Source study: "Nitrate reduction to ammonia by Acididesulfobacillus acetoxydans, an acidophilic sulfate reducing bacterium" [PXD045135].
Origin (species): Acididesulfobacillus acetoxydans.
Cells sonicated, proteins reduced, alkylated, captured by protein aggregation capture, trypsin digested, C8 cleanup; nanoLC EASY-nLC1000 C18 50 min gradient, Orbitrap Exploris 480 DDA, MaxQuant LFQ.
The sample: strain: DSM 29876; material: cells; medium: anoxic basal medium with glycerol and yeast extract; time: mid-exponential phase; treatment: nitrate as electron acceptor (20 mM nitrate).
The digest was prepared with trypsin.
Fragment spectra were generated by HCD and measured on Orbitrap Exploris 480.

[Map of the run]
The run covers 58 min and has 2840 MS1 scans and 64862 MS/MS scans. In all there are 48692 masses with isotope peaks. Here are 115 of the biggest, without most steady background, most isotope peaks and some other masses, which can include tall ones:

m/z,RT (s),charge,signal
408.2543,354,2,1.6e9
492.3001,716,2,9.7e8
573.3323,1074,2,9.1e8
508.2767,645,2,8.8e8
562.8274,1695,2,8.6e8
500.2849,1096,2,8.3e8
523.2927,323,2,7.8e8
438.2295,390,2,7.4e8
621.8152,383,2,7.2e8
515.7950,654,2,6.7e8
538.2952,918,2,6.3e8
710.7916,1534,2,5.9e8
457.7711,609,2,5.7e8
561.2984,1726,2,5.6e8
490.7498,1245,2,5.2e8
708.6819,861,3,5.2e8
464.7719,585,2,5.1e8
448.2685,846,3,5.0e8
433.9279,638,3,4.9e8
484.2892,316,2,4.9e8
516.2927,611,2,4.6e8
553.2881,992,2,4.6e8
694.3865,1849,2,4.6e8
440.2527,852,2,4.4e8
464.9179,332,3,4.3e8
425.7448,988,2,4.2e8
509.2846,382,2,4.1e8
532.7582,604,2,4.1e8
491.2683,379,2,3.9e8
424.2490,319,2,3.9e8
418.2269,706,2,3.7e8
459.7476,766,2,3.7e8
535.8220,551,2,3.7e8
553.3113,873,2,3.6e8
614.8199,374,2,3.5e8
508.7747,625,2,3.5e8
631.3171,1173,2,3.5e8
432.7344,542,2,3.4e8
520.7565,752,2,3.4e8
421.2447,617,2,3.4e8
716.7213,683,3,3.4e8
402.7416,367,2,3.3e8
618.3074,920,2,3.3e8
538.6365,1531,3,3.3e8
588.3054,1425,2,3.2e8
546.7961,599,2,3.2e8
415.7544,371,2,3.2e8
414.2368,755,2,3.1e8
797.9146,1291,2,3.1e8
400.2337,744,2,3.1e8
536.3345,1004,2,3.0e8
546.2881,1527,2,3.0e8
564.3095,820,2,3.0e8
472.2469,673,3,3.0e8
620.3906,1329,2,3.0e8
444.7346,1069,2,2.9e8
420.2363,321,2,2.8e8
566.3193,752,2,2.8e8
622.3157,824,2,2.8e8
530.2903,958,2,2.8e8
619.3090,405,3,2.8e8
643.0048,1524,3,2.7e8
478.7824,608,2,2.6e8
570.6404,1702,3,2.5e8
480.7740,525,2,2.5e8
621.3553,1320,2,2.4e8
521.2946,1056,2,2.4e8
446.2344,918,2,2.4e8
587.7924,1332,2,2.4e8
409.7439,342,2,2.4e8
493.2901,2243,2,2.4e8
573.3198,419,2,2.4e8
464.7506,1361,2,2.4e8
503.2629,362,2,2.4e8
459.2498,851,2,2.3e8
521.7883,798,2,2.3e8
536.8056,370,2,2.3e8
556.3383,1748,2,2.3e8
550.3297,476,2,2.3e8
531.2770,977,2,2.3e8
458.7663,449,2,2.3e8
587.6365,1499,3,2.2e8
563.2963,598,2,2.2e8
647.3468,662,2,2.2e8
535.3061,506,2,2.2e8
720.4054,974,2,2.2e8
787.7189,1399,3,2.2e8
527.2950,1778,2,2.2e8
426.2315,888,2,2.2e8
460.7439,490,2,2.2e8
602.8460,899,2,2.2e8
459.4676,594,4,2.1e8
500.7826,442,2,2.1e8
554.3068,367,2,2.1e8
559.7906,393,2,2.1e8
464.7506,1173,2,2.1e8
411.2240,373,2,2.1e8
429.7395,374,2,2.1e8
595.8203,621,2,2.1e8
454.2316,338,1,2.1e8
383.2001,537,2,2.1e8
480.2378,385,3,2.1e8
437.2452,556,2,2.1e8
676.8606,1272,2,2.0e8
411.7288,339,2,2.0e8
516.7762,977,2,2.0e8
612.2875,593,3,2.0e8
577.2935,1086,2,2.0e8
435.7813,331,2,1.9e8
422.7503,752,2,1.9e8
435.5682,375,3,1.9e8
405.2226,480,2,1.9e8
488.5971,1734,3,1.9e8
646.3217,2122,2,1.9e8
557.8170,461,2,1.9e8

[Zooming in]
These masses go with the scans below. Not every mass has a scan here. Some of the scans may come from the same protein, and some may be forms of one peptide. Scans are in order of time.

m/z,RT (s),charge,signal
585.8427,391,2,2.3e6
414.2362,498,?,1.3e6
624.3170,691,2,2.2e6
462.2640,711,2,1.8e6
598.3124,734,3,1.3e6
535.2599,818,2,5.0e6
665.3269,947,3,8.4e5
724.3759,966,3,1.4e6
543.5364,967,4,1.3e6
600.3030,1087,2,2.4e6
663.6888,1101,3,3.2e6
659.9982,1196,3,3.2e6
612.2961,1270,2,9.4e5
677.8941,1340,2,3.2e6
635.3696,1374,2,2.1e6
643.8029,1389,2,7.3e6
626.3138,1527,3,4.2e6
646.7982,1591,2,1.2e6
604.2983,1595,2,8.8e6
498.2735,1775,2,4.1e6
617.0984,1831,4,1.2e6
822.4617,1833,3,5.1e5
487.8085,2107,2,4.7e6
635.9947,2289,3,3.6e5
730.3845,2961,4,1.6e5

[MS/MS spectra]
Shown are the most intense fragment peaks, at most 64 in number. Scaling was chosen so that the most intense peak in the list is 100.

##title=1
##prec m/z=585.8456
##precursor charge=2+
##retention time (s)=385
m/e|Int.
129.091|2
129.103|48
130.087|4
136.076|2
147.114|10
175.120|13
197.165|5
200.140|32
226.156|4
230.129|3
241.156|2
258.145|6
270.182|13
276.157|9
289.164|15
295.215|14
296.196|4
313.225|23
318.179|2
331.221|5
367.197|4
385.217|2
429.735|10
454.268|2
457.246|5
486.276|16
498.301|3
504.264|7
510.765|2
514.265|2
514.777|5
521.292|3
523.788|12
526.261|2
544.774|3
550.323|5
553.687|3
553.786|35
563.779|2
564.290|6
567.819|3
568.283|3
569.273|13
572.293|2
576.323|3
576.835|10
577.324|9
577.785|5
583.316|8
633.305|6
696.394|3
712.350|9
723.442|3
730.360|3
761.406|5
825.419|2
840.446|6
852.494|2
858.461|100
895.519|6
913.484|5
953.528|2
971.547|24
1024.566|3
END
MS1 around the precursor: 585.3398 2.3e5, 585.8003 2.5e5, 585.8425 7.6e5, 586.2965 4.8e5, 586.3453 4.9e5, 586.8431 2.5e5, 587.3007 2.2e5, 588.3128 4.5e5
Proposed peptide: AKLPKEVEEK
ID confidence: secure, 99%
Close rivals: none found
Protein: Lon protease (lon, A0A8S0WDQ5)
Fragment ions: y7 858.461, y1-H2O 129.103, b2 200.140, y8 971.547, b3 313.225, y8²⁺ 486.276, b3-H2O 295.215, y7²⁺ 429.735, precursor-H2O²⁺ 576.835, y1 147.114, int(PKEVEE) 712.350, y2 276.157, precursor-NH3²⁺ 577.324, y4 504.264, y2-H2O 258.145, y7-H2O 840.446, y5 633.305, b8 895.519, y9²⁺ 550.323, y6 761.406, y1-NH3 130.087, int(PK) 226.156, b3-NH3 296.196, b9 1024.566, y8-H2O 953.528, int(PKEV) 454.268

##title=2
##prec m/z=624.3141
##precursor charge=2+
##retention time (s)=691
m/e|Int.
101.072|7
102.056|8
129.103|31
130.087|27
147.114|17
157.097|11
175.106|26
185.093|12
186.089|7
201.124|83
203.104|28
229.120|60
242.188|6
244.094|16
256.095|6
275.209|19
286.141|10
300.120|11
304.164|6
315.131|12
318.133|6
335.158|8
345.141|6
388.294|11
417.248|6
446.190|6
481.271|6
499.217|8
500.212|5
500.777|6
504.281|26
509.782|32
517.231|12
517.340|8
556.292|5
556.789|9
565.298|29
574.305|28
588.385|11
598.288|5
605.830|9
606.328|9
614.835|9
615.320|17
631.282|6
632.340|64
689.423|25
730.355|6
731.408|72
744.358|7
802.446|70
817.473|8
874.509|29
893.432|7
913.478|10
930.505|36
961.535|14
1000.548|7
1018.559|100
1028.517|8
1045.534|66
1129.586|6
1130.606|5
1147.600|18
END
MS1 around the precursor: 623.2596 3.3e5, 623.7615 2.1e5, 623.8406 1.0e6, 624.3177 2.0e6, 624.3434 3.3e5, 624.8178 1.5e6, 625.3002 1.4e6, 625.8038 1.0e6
Proposed peptide: TTDQAVQSIER
ID confidence: probable, 90%
Close rivals: none found
Protein: Glycerol operon regulatory protein (DEACI_1404, A0A8S0XBC8)
Fragment ions: int(SI) 201.124, y6 731.408, y7 802.446, y9 1045.534, y5 632.340, y8 930.505, b2 203.104, y4 504.281, int(DQ) 244.094, b2-H2O 185.093, b5 517.231, int(DQA) 315.131, b3-H2O 300.120, y8-NH3 913.478, b5-H2O 499.217, y9-NH3 1028.517, imm. E 102.056, b7 744.358, imm. Q 101.072, b3 318.133, int(TDQ) 345.141, y2 304.164, y3 417.248, b4 446.190, b6-H2O 598.288

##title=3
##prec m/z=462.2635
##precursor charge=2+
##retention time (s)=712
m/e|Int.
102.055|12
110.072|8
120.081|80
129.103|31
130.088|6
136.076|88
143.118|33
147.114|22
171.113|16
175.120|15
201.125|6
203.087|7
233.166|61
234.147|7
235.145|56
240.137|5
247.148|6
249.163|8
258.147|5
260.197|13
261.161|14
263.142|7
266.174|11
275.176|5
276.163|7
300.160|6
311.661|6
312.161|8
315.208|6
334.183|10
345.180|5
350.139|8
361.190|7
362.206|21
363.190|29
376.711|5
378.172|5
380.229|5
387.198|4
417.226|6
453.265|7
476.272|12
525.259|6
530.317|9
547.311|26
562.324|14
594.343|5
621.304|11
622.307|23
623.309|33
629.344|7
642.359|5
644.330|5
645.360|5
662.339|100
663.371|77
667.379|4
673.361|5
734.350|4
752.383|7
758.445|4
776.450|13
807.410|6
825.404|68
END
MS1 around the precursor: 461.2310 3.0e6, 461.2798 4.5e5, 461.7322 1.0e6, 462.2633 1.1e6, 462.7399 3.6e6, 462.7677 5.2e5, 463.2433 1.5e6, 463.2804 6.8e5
Proposed peptide: FLTTVSQK
ID confidence: probable, 90%
Close rivals: none found
Protein: Na+/Pi-cotransporter protein (DEACI_0312, A0A8S0Y1N0)
Fragment ions: imm. F 120.081, y6 663.371, a2 233.166, y1-H2O 129.103, y1 147.114, b3 362.206, b5 562.324, b2 261.161, y7 776.450, precursor-H2O²⁺ 453.265, y1-NH3 130.088, y2 275.176, y2-NH3 258.147, y3-NH3 345.180, y6-H2O 645.360, y7-H2O 758.445
Another precursor seems to contribute: VYDALSEK (2+, m/z 462.74): b2 263.142, y3 363.190, y4 476.272, y5 547.311, y6 662.339, y7 825.404

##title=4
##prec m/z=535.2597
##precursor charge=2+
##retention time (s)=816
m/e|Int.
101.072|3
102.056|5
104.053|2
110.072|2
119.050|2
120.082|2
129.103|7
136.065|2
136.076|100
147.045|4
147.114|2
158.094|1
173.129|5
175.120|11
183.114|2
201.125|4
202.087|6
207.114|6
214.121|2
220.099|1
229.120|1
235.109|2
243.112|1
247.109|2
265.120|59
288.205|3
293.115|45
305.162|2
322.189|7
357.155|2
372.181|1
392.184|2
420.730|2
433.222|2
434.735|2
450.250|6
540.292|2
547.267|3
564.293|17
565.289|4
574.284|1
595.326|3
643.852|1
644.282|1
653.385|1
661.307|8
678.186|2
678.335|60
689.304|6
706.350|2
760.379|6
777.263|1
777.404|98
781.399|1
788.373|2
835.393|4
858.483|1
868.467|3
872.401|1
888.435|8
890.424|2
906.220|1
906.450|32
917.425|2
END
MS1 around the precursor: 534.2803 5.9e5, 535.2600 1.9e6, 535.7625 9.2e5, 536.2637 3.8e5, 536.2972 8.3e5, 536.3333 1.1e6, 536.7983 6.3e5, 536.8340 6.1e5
Proposed peptide: YEVNNQFR
ID confidence: secure, 99%
Close rivals: none found
Protein: CTP synthase (pyrG, A0A8S0XAF1)
Fragment ions: imm. Y 136.076, y6 777.404, y5 678.335, a2 265.120, b2 293.115, y7 906.450, y4 564.293, y1 175.120, y7-H2O 888.435, y5-NH3 661.307, y2 322.189, y6-NH3 760.379, y3 450.250, imm. E 102.056, int(EV-CO) 201.125, y4-NH3 547.267, imm. Q 101.072, b3 392.184, int(VN) 214.121, int(NNQ) 357.155, imm. F 120.082, y2-NH3 305.162, y3-NH3 433.222, int(NQ) 243.112, int(EV) 229.120, y1-NH3 158.094

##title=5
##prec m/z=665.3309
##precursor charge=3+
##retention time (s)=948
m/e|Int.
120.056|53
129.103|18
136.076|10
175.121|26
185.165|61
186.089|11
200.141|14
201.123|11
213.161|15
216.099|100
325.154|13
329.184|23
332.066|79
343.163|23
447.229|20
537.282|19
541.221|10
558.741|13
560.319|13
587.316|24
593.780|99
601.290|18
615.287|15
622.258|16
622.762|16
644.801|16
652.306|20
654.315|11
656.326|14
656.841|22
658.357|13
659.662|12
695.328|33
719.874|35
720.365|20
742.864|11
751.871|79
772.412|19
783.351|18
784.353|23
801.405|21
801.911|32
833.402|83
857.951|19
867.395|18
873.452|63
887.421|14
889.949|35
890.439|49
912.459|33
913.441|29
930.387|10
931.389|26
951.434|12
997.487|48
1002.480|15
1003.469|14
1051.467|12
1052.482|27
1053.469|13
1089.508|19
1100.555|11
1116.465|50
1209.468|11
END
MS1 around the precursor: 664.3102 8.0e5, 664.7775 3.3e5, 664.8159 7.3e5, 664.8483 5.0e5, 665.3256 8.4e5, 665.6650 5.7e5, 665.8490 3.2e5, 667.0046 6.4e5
Proposed peptide: TNLYLTSHLM[Oxidation]EDKQER
ID confidence: secure, 99%
Close rivals: none found
Protein: Nitrate reductase delta subunit (DEACI_1357, A0A8S0WMQ1)
Fragment ions: b2 216.099, y13²⁺ 833.402, y12²⁺ 751.871, precursor²⁺ 997.487, y12-CH4SO²⁺ 719.874, y14²⁺ 889.949, b8-H2O 912.459, y11²⁺ 695.328, y13-CH4SO²⁺ isotope 801.911, b8-NH3 913.441, y1 175.121, b5-H2O 587.316, b3 329.184, y13-CH4SO²⁺ 801.405, y14-CH4SO²⁺ 857.951, y9²⁺ 601.290, y10²⁺ 644.801, y7-CH4SO 887.421, y4 560.319, y7 951.434, y12-H2O²⁺ 742.864, imm. Y 136.076
Another precursor seems to contribute: VIGQM[Oxidation]MDGYAAR (2+, m/z 664.31): b2 213.161, y5 537.282, y6 652.306, y7 783.351, y8 930.387

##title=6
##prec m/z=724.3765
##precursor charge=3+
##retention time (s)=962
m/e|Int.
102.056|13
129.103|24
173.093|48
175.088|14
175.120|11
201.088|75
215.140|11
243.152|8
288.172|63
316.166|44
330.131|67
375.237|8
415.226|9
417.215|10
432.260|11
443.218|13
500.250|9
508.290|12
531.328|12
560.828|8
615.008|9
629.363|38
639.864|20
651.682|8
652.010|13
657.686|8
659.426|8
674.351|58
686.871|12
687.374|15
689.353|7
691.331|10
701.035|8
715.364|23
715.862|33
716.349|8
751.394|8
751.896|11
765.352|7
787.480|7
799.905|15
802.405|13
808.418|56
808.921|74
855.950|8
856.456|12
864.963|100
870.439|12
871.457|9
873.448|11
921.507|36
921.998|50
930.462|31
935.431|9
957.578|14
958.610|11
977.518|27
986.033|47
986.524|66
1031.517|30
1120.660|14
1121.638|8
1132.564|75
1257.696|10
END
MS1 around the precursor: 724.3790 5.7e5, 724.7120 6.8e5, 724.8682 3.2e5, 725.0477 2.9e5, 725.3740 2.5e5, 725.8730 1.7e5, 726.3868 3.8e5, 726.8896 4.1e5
Proposed peptide: AEEILNEDHYGLQKVKER
ID confidence: secure, 99%
Close rivals: none found
Protein: Lon protease (lon, A0A8S0WDQ5)
Fragment ions: y14²⁺ 864.963, b2 201.088, y13²⁺ isotope 808.921, b3 330.131, y13²⁺ 808.418, a2 173.093, y16²⁺ 986.033, y10²⁺ 629.363, y15²⁺ 921.507, y16-NH3²⁺ 977.518, y13-NH3²⁺ 799.905, y11²⁺ isotope 687.374, y9 1120.660, y8 957.578, b4 443.218, imm. E 102.056, b15²⁺ 870.439, y11²⁺ 686.871, y14-NH3²⁺ 856.456, y4 531.328, y1 175.120, y3 432.260, y12²⁺ isotope 751.896, y10 1257.696, y3-NH3 415.226, y12²⁺ 751.394, y5 659.426, y14-H2O²⁺ 855.950, y9²⁺ 560.828, y16³⁺ 657.686, y6 787.480

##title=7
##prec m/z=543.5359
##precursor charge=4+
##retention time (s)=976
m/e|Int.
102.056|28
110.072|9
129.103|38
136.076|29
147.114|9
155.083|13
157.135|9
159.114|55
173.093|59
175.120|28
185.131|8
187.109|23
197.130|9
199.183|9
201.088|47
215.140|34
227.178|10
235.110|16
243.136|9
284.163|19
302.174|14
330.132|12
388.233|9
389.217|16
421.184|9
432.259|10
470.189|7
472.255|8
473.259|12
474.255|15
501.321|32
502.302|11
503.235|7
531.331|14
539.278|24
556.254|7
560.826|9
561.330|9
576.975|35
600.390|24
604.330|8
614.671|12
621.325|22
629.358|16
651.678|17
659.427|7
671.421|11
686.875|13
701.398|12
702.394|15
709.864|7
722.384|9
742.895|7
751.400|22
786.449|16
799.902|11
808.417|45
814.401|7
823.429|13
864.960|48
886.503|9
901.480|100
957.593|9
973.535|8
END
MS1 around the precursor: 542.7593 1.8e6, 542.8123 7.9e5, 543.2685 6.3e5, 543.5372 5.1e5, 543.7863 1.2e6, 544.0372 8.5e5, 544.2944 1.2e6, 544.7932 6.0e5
Same neutral mass as scan 6, at another charge and at about the same time. The peaks in common include that scan's y5, y8, y9²⁺, y10²⁺, y11²⁺, y12²⁺, y13²⁺ and y14²⁺.
Proposed peptide: AEEILNEDHYGLQKVKER
ID confidence: secure, 99%
Close rivals: none found
Protein: Lon protease (lon, A0A8S0WDQ5)
Fragment ions: a2 173.093, y14²⁺ 864.960, b2 201.088, y13²⁺ 808.417, y14³⁺ 576.975, imm. Y 136.076, y1 175.120, imm. E 102.056, y13³⁺ 539.278, y12²⁺ 751.400, y10²⁺ 629.358, y4 531.331, y11²⁺ 686.875, b3 330.132, y15³⁺ 614.671, y13-NH3²⁺ 799.902, y3 432.259, imm. H 110.072, y9²⁺ isotope 561.330, y9²⁺ 560.826, y8 957.593, y5 659.427

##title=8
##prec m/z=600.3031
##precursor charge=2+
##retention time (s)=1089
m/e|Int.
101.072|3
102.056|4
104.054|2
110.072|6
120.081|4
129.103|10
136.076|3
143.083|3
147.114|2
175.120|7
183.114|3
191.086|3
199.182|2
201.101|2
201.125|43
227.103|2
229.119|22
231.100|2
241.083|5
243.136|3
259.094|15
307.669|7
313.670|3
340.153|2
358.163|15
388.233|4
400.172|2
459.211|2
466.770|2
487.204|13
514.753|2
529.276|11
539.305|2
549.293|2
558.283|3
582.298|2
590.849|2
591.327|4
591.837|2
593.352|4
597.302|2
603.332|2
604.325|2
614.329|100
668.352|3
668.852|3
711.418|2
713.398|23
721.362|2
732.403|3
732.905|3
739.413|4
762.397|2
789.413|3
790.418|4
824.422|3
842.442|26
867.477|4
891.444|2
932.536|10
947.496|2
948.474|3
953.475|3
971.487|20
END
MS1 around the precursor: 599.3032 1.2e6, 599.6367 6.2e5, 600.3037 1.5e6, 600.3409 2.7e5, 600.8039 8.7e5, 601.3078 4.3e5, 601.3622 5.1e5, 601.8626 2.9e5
Proposed peptide: DLEEVPENVR
ID confidence: secure, 99%
Close rivals: none found
Protein: Lon protease (lon, A0A8S0WDQ5)
Fragment ions: y5 614.329, a2 201.125, y7 842.442, y6 713.398, b2 229.119, y8 971.487, b3 358.163, int(EE) 259.094, b4 487.204, y5²⁺ 307.669, y1 175.120, int(EE-H2O) 241.083, imm. E 102.056, y3 388.233, y8-H2O 953.475, int(LE) 243.136, a4 459.211, y5-NH3 597.302, int(PE) 227.103, int(EE-CO) 231.100, b3-H2O 340.153

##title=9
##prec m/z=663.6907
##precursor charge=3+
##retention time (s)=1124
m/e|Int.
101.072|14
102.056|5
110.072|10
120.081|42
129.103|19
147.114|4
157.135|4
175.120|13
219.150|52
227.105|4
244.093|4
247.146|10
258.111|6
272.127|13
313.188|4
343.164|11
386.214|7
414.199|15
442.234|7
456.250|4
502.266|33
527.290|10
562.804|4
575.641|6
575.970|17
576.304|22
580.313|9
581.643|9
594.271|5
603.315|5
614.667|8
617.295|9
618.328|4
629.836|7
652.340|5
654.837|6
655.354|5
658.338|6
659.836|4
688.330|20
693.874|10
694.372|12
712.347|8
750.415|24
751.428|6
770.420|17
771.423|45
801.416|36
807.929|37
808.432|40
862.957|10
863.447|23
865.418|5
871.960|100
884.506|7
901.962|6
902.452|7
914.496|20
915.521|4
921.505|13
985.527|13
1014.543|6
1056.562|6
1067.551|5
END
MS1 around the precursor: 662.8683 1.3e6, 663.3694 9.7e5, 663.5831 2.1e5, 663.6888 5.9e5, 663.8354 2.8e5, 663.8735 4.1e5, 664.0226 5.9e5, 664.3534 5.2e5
Proposed peptide: FVQDLQVKEREEALER
ID confidence: secure, 99%
Close rivals: none found
Protein: Nitrate reductase delta subunit (DEACI_1357, A0A8S0WMQ1)
Fragment ions: y14²⁺ 871.960, a2 219.150, imm. F 120.081, y13²⁺ isotope 808.432, y13²⁺ 807.929, y12²⁺ 750.415, y14-NH3²⁺ 863.447, imm. Q 101.072, y1 175.120, y11²⁺ isotope 694.372, int(VQD) 343.164, y11²⁺ 693.874, b2 247.146, y14-H2O²⁺ 862.957, y9²⁺ 580.313, y14³⁺ 581.643, y15³⁺ 614.667, y10²⁺ 629.836, imm. E 102.056, b5 603.315, int(QD) 244.093, int(VQDL) 456.250

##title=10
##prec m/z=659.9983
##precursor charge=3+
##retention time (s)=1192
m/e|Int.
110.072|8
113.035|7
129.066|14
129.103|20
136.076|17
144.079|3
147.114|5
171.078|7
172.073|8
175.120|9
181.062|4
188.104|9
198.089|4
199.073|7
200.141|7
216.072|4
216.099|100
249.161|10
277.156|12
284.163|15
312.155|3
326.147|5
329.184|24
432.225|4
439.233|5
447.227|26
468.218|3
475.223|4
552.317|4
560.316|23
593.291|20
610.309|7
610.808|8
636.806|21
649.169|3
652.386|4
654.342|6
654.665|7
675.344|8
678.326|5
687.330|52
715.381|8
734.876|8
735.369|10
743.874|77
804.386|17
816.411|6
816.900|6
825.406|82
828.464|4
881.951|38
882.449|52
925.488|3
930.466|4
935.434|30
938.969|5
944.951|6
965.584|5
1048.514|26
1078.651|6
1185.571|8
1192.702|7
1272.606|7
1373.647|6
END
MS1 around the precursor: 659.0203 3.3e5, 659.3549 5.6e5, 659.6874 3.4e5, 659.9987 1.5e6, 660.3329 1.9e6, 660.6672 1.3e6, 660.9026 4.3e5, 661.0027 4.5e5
Against scan 5, the neutral mass is about 16.00 Da lighter. Recurring here: scan 5's b2, b3, y1 and y4. Shifted by that mass, divided by the ion's charge: scan 5's y7 to 935.434, y9²⁺ to 593.291, y10²⁺ to 636.806, y11²⁺ to 687.330, y12²⁺ to 743.874.
Proposed peptide: TNLYLTSHLMEDKQER
ID confidence: secure, 99%
Close rivals: none found
Protein: Nitrate reductase delta subunit (DEACI_1357, A0A8S0WMQ1)
Fragment ions: b2 216.099, y13²⁺ 825.406, y12²⁺ 743.874, y14²⁺ isotope 882.449, y11²⁺ 687.330, y14²⁺ 881.951, y7 935.434, y8 1048.514, b3 329.184, y4 560.316, y10²⁺ 636.806, y9²⁺ 593.291, y6 804.386, imm. Y 136.076, int(LY) 277.156, int(LY-CO) 249.161, y1 175.120, a2 188.104, y9 1185.571, y5 675.344, y12-H2O²⁺ 734.876, imm. H 110.072, y10 1272.606, b2-NH3 199.073, y11 1373.647, y13-NH3²⁺ 816.900, y11-H2O²⁺ 678.326, y15²⁺ 938.969, int(LTSH) 439.233, int(TSH) 326.147, y3 432.225, b2-H2O 198.089, b4-NH3 475.223, b8 930.466, b3-NH3 312.155, y7²⁺ 468.218

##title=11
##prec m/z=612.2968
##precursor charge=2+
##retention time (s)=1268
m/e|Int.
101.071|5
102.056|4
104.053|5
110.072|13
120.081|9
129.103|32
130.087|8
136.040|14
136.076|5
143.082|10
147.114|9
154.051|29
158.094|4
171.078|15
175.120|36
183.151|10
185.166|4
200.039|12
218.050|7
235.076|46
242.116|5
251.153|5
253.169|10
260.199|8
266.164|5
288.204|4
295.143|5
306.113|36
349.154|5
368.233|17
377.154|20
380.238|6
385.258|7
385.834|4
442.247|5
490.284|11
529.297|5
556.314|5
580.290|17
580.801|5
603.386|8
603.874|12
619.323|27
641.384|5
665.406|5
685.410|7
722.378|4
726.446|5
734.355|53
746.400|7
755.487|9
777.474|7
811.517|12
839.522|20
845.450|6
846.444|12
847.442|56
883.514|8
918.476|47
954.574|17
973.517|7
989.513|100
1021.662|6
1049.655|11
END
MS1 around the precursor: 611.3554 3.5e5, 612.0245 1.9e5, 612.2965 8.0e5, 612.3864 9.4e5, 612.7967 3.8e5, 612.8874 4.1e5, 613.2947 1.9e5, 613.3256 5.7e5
Proposed peptide: SM[Oxidation]AAIDEAMLR
ID confidence: secure, 99%
Close rivals: none found
Protein: Lon protease (lon, A0A8S0WDQ5)
Fragment ions: y9 989.513, y7 847.442, y6 734.355, y8 918.476, b2 235.076, b3 306.113, y1 175.120, y5 619.323, b4 377.154, b2-CH4SO 171.078, y4 490.284, int(AA) 143.082, a4 349.154, imm. M 104.053, b3-CH4SO 242.116, y2 288.204, y1-NH3 158.094, imm. E 102.056

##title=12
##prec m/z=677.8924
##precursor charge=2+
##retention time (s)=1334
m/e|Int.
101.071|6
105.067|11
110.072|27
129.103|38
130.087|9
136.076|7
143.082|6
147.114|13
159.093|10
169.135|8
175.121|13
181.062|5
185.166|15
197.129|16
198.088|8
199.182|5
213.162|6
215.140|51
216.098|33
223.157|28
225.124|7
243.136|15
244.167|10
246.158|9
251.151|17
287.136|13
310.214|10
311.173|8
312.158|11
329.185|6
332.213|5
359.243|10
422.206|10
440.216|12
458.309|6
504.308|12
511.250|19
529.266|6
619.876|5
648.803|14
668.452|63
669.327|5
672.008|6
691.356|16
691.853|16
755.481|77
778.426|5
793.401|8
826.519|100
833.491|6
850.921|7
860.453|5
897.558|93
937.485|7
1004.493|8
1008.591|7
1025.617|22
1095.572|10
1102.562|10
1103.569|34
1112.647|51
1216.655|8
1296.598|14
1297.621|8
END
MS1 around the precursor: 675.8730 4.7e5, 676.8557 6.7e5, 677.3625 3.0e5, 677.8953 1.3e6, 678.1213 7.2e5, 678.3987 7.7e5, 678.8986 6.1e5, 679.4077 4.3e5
Proposed peptide: EISQAASPLVIAR
ID confidence: secure, 99%
Close rivals: none found
Protein: Tetratricopeptide repeat (DEACI_0340, A0A8S0Y3V8)
Fragment ions: y8 826.519, y9 897.558, y7 755.481, y6 668.452, y11 1112.647, a2 215.140, int(SQ) 216.098, y10 1025.617, b5-H2O 511.250, b2 243.136, int(LV-CO) 185.166, int(SQA) 287.136, y1 175.121, b4-H2O 440.216, y10-H2O²⁺ 504.308, b3-H2O 312.158, y3 359.243, int(PLV) 310.214, y2 246.158, int(SQ-H2O) 198.088, int(ISQ-H2O) 311.173, y10-NH3 1008.591, b2-H2O 225.124, imm. Q 101.071, b5 529.266, y4 458.309, int(LV) 213.162, int(ISQ) 329.185, int(AA) 143.082, b7-H2O 669.327

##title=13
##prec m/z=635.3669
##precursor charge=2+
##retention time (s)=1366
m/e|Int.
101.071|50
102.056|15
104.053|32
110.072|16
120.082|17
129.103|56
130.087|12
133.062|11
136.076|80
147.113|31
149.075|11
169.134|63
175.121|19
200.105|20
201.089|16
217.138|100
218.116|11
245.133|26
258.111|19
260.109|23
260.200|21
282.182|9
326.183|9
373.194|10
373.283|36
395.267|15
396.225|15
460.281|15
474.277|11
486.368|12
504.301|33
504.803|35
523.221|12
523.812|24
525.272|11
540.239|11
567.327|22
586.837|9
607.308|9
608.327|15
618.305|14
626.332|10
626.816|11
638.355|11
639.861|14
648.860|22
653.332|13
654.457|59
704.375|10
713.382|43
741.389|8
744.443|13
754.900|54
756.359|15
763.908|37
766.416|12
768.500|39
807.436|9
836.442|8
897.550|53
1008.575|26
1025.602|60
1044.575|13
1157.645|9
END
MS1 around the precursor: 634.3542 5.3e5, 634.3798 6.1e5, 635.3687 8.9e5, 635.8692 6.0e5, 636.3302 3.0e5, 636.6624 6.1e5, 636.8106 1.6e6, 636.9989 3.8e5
Proposed peptide: IMQENPAIIIK
ID confidence: secure, 99%
Close rivals: none found
Protein: Bacterial extracellular solute-binding protein (DEACI_0318, A0A8S0WVL6)
Fragment ions: a2 217.138, y9 1025.602, y6 654.457, y1-H2O 129.103, y8 897.550, imm. Q 101.071, y7 768.500, y3 373.283, y9-H2O²⁺ isotope 504.803, y9-H2O²⁺ 504.301, imm. M 104.053, y1 147.113, y9-NH3 1008.575, b2 245.133, y2 260.200, int(NPAI) 396.225, int(PAII) 395.267, imm. E 102.056, y1-NH3 130.087, y4 486.368, b3 373.194, int(PAI) 282.182

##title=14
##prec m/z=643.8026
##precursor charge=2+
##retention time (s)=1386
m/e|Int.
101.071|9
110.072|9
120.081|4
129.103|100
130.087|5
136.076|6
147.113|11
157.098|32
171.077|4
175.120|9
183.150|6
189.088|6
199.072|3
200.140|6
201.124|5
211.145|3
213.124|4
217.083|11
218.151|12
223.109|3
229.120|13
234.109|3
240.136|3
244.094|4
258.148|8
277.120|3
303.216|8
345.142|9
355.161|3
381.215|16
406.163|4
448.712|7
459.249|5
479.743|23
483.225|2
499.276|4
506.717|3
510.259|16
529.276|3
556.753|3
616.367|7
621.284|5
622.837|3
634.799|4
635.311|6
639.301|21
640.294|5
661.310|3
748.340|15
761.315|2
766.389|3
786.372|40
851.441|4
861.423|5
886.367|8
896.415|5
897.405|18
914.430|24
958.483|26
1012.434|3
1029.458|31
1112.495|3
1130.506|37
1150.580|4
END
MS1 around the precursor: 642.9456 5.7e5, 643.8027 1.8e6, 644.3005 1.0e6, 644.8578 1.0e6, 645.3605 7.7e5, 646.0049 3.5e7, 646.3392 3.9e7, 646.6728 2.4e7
Proposed peptide: GVTDQFEEYAK
ID confidence: secure, 99%
Close rivals: none found
Protein: Lon protease (lon, A0A8S0WDQ5)
Fragment ions: a2 129.103, y6 786.372, y9 1130.506, b2 157.098, y8 1029.458, y7 914.430, y5 639.301, y7-NH3 897.405, y4 510.259, y3 381.215, y2 218.151, int(TD) 217.083, y1 147.113, int(TDQ) 345.142, imm. Q 101.071, b3 258.148, y7-H2O²⁺ 448.712, imm. Y 136.076, y2-H2O 200.140, int(TD-CO) 189.088, y2-NH3 201.124, y1-NH3 130.087, y7-H2O 896.415, precursor-H2O²⁺ 634.799, int(FEE) 406.163, int(DQ) 244.094, imm. F 120.081, y9-H2O 1112.495, b4-H2O 355.161, y8-NH3²⁺ 506.717, int(FE) 277.120, int(TD-H2O) 199.072, y9-H2O²⁺ 556.753, b3-H2O 240.136, y8-NH3 1012.434, b5-H2O 483.225

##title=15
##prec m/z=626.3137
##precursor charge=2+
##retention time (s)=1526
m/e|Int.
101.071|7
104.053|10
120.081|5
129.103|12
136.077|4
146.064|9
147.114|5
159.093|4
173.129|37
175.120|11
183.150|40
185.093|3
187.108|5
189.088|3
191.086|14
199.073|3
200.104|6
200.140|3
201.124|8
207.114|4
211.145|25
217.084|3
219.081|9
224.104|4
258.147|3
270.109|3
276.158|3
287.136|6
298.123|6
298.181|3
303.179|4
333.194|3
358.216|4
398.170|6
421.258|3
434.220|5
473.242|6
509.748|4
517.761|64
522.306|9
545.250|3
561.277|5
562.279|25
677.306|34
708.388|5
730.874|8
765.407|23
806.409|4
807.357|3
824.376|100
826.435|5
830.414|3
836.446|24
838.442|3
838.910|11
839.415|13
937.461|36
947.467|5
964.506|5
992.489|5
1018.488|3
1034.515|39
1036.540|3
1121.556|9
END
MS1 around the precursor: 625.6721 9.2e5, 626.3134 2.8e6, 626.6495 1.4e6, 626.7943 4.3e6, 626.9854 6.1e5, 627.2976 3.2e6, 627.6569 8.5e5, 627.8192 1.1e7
Proposed peptide: ESAQAGWTFVR
ID confidence: secure, 99%
Close rivals: none found
Protein: Lon protease (lon, A0A8S0WDQ5)
Fragment ions: y7 836.446, y6 765.407, y1 175.120, y4 522.306, imm. Q 101.071, b4-H2O 398.170, y8 964.506, y5 708.388, imm. F 120.081, imm. W 159.093, b3-H2O 270.109, y3 421.258, b2-H2O 199.073, b2 217.084, a2 189.088

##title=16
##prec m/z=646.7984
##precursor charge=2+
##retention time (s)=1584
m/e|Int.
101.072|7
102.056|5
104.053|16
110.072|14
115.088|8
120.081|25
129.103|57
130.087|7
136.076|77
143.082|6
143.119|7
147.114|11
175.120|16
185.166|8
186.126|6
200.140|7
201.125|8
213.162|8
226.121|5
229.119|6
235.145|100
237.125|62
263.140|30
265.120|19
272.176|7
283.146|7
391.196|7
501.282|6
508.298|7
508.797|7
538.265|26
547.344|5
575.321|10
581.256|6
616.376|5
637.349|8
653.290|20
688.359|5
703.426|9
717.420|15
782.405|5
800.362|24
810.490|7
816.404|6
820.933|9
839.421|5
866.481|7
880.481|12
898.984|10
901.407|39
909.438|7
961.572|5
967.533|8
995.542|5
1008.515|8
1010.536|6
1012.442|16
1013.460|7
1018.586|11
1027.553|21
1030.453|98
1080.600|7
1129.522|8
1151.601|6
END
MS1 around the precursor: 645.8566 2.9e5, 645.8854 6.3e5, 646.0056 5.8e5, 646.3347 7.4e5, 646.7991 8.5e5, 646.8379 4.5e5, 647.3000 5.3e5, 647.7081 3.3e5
Proposed peptide: YVETFDFSER
ID confidence: secure, 99%
Close rivals: none found
Protein: Nitrate reductase delta subunit (DEACI_1357, A0A8S0WMQ1)
Fragment ions: a2 235.145, y8 1030.453, imm. Y 136.076, y7 901.407, b2 263.140, y4 538.265, imm. F 120.081, y6 800.362, y5 653.290, y8-H2O 1012.442, y1 175.120, y9 1129.522, int(VE-CO) 201.125, y3 391.196, int(VE) 229.119, imm. E 102.056

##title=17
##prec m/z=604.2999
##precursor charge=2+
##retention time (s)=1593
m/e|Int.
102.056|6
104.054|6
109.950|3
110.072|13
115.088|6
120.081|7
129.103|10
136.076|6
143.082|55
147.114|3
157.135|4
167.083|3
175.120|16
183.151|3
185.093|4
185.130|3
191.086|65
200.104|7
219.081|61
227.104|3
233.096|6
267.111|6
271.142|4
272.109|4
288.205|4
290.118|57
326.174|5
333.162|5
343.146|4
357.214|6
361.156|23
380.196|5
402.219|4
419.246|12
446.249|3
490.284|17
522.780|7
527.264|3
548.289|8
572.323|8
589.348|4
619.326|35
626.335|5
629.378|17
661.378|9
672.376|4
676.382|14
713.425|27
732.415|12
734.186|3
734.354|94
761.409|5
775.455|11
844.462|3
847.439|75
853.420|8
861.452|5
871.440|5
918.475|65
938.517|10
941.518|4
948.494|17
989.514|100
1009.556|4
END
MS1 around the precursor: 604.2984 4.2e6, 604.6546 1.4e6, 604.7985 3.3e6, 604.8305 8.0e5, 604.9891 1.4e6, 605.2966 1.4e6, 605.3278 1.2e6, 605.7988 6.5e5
Against scan 11, this peptide measures about 15.99 Da lighter. Recurring here: that scan's y1, y2, y4, y5, y6, y7, y8 and y9. Shifted by that mass: scan 11's b2 to 219.081, b3 to 290.118, b4 to 361.156.
Proposed peptide: SMAAIDEAMLR
ID confidence: secure, 99%
Close rivals: none found
Protein: Lon protease (lon, A0A8S0WDQ5)
Fragment ions: y9 989.514, y6 734.354, y7 847.439, y8 918.475, a2 191.086, b2 219.081, b3 290.118, int(AA) 143.082, y5 619.326, b4 361.156, y4 490.284, y1 175.120, y3 419.246, int(AA-CO) 115.088, imm. M 104.054, imm. E 102.056, a4 333.162, int(AI-CO) 157.135, y3-NH3 402.219, b3-H2O 272.109, y2 288.205, b4-H2O 343.146, int(AI) 185.130
Another precursor seems to contribute: AGAAYVSPFLGR (2+, m/z 604.83): b3 200.104, b4 271.142, y5 589.348, y6 676.382, y7 775.455, y8 938.517, y9 1009.556

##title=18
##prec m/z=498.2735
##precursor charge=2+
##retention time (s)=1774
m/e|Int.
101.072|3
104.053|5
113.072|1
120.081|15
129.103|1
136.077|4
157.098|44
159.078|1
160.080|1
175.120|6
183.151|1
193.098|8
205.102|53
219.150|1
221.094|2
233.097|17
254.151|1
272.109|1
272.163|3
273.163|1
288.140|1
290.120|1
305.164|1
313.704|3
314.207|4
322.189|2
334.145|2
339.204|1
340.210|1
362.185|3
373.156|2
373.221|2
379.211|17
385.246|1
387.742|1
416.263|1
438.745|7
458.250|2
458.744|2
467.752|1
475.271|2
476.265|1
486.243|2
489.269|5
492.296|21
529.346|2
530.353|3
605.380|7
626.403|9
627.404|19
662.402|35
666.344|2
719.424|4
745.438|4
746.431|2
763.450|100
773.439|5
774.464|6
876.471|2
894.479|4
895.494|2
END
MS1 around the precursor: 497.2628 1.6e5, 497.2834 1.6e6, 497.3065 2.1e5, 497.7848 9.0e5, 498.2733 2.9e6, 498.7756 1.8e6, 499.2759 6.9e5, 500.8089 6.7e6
Proposed peptide: TMTGLLGFR
ID confidence: secure, 99%
Close rivals: none found
Protein: Carboxymuconolactone decarboxylase protein (DEACI_2863, A0A8S0W4F5)
Fragment ions: y7 763.450, a2 205.102, y6 662.402, y4 492.296, b2 233.097, y3 379.211, imm. F 120.081, y8-H2O²⁺ 438.745, y5 605.380, y1 175.120, precursor-H2O²⁺ 489.269, imm. M 104.053, y7-H2O 745.438, int(TGL) 272.163, y3-NH3 362.185, y7-H2O²⁺ 373.221, y2 322.189, y4-NH3 475.271, b3 334.145, b5-H2O 486.243, b4-H2O 373.156, int(MTG-H2O) 272.109, int(TGLL) 385.246, int(TG) 159.078, int(MTG) 290.120, int(TGL-H2O) 254.151, y2-NH3 305.164

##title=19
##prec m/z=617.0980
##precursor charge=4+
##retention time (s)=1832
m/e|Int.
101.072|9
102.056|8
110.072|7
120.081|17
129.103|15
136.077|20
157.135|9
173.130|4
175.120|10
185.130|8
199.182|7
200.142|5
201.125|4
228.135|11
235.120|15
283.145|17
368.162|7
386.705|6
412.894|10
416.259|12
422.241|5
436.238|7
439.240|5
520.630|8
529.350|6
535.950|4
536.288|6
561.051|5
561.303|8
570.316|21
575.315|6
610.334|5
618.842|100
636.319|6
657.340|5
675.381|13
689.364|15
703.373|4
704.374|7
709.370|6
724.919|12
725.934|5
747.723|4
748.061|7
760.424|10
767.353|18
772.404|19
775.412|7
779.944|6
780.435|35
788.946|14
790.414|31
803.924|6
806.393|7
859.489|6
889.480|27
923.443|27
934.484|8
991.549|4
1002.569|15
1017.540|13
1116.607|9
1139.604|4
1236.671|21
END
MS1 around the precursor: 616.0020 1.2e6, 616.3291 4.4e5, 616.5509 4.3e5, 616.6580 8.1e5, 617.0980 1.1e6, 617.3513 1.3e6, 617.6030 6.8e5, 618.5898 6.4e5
Proposed peptide: KGDFLGATVQVIPHITNEIKER
ID confidence: secure, 99%
Close rivals: none found
Protein: CTP synthase (pyrG, A0A8S0XAF1)
Fragment ions: y10²⁺ 618.842, b15-NH3²⁺ 780.435, b8 790.414, b9 889.480, y10 1236.671, y9²⁺ 570.316, b8-H2O 772.404, b3-H2O 283.145, imm. F 120.081, b7 689.364, int(PH) 235.120, y8 1002.569, b15²⁺ 788.946, y11²⁺ 675.381, b10 1017.540, y12²⁺ 724.919, int(VQ) 228.135, y10³⁺ 412.894, y1 175.120, imm. Q 101.072, b11 1116.607, b5 561.303, imm. E 102.056, imm. H 110.072, b9-H2O²⁺ 436.238, b15-H2O²⁺ 779.944, b8-H2O²⁺ 386.705, y10-NH3²⁺ 610.334, int(VQ-CO) 200.142, y9 1139.604, int(TV-CO) 173.130, int(TV) 201.125

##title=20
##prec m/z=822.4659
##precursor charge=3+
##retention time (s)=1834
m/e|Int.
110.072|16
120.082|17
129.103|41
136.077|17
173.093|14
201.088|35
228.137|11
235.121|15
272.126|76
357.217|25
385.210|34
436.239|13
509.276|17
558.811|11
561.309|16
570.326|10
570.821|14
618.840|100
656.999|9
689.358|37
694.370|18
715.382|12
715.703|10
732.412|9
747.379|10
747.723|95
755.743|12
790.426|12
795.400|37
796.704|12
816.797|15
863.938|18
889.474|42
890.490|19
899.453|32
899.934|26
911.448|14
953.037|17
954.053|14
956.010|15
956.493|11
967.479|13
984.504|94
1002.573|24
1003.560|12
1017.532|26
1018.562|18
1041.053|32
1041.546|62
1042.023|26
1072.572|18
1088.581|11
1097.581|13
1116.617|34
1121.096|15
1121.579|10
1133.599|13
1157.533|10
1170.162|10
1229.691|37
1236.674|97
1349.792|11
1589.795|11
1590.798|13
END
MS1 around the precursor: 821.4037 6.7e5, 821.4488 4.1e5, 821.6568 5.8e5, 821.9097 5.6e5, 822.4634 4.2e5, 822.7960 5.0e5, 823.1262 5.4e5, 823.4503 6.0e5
The same neutral mass as scan 19, in a different charge state and at about the same time. Recurring here: scan 19's b8, b9, b10, b11, y8, y9²⁺, y10 and y10²⁺.
Proposed peptide: KGDFLGATVQVIPHITNEIKER
ID confidence: probable, 90%
Close rivals: none found
Protein: CTP synthase (pyrG, A0A8S0XAF1)
Fragment ions: y10²⁺ 618.840, y10 1236.674, b9 889.474, b12 1229.691, b7 689.358, b11 1116.617, b10 1017.532, y8 1002.573, y17²⁺ 953.037, imm. F 120.082, b10²⁺ 509.276, b5 561.309, imm. H 110.072, precursor-NH3³⁺ 816.797, b9-H2O²⁺ 436.239, b8 790.426, b11²⁺ 558.811, y9²⁺ 570.326, b14²⁺ 732.412
Another precursor seems to contribute: AEALIGIAHPDFRDELIQEAEK (3+, m/z 822.42): b2 201.088, b3 272.126, b4 385.210, b11 1088.581, y13 1589.795

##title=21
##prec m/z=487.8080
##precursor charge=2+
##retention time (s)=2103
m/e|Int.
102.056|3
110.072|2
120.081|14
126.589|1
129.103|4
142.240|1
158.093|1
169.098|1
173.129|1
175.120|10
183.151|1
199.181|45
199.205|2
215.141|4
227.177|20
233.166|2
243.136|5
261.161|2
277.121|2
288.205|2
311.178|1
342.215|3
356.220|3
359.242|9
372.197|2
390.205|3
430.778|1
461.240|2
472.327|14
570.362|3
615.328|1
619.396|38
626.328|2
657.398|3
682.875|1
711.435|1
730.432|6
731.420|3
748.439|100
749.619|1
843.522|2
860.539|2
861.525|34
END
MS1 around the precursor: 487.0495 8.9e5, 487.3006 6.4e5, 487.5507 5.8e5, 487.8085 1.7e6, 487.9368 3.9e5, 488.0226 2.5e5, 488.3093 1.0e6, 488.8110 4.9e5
Proposed peptide: ILEFLAIR
ID confidence: secure, 99%
Close rivals: none found
Protein: Lon protease (lon, A0A8S0WDQ5)
Fragment ions: y6 748.439, a2 199.181, y5 619.396, y7 861.525, b2 227.177, imm. F 120.081, y4 472.327, y1 175.120, y3 359.242, y6-H2O 730.432, int(LE) 243.136, int(LE-CO) 215.141, int(LEF) 390.205, y3-NH3 342.215, b3 356.220, imm. E 102.056, y6-NH3 731.420, y2 288.205, int(EFLA) 461.240, int(FL-CO) 233.166, int(LEF-H2O) 372.197, int(FL) 261.161, int(EF) 277.121, y1-NH3 158.093

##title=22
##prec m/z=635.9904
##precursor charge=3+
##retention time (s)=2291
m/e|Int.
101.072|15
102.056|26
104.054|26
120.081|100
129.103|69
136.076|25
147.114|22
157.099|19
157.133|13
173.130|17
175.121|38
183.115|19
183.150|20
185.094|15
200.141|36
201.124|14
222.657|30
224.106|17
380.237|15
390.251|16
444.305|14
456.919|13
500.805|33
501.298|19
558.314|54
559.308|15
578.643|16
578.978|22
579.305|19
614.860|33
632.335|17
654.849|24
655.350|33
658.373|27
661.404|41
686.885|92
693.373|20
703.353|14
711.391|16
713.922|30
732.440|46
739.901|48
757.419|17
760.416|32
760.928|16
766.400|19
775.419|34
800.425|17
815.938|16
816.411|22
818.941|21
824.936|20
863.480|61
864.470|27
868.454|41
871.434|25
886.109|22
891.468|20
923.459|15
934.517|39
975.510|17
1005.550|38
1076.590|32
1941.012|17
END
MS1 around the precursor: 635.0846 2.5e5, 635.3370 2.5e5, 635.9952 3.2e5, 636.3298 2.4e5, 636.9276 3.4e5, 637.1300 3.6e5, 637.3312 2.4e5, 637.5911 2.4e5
Proposed peptide: DGPSAGITMAAAMASALSKR
ID confidence: secure, 99%
Close rivals: none found
Protein: Lon protease (lon, A0A8S0WDQ5)
Fragment ions: y8 863.480, y15²⁺ 739.901, y7 732.440, y6 661.404, y9 934.517, y10 1005.550, y1 175.121, y16²⁺ 775.419, y13²⁺ isotope 655.350, y11 1076.590, imm. M 104.054, y13²⁺ 654.849, y18³⁺ isotope 578.978, y17²⁺ 818.941, y16-H2O²⁺ 766.400, y3 390.251, y18³⁺ 578.643, y14²⁺ 711.391

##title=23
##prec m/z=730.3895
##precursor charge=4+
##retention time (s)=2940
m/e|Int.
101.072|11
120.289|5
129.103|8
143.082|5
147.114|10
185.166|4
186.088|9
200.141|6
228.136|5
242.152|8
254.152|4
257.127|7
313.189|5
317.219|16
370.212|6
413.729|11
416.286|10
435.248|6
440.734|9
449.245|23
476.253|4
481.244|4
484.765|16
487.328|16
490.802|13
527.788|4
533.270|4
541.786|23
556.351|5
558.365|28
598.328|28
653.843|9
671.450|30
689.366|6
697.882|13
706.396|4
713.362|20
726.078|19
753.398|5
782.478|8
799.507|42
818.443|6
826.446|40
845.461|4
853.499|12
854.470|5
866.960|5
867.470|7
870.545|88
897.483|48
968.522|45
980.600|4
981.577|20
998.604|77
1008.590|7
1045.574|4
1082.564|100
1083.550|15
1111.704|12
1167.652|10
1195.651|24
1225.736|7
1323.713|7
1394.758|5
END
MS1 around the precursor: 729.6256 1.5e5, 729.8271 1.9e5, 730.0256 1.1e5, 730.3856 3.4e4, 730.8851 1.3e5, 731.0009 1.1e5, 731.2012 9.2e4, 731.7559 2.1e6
Proposed peptide: none found

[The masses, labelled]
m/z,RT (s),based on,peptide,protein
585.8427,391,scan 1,AKLPKEVEEK,lon
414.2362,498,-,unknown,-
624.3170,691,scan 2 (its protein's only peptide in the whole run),TTDQAVQSIER,Glycerol operon regulatory protein (A0A8S0XBC8) (rests on one peptide)
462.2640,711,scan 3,FLTTVSQK,Na+/Pi-cotransporter protein (A0A8S0Y1N0)
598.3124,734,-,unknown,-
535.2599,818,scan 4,YEVNNQFR,pyrG
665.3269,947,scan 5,TNLYLTSHLM[Oxidation]EDKQER,Nitrate reductase delta subunit (A0A8S0WMQ1)
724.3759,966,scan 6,AEEILNEDHYGLQKVKER,lon
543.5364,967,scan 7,AEEILNEDHYGLQKVKER,lon
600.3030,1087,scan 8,DLEEVPENVR,lon
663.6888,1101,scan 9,FVQDLQVKEREEALER,Nitrate reductase delta subunit (A0A8S0WMQ1)
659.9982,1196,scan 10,TNLYLTSHLMEDKQER,Nitrate reductase delta subunit (A0A8S0WMQ1)
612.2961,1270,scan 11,SM[Oxidation]AAIDEAMLR,lon
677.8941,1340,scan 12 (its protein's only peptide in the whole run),EISQAASPLVIAR,Tetratricopeptide repeat (A0A8S0Y3V8) (rests on one peptide)
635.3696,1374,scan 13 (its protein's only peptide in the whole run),IMQENPAIIIK,Bacterial extracellular solute-binding protein (A0A8S0WVL6) (rests on one peptide)
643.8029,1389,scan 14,GVTDQFEEYAK,lon
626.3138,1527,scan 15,ESAQAGWTFVR,lon
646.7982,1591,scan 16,YVETFDFSER,Nitrate reductase delta subunit (A0A8S0WMQ1)
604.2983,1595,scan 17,SMAAIDEAMLR,lon
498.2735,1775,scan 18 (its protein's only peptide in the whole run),TMTGLLGFR,Carboxymuconolactone decarboxylase protein (A0A8S0W4F5) (rests on one peptide)
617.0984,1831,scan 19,KGDFLGATVQVIPHITNEIKER,pyrG
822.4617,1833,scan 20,KGDFLGATVQVIPHITNEIKER,pyrG
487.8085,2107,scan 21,ILEFLAIR,lon
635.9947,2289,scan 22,DGPSAGITMAAAMASALSKR,lon
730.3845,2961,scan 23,unknown,-

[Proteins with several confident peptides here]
- Scans 1, 6, 7, 8, 11, 14, 15, 17, 21 and 22: 8 peptides of Lon protease (lon, A0A8S0WDQ5). These scans cover residues 32-42, 130-140, 258-267, 313-338, 633-643, 673-692 and 740-749 of its 804 residues.
- Scans 4, 19 and 20: 2 peptides of CTP synthase (pyrG, A0A8S0XAF1). These scans cover residues 105-126 and 464-471 of its 535 residues.
- Scans 5, 9, 10 and 16: 3 peptides of Nitrate reductase delta subunit (DEACI_1357, A0A8S0WMQ1). These scans cover residues 48-89 of its 169 residues.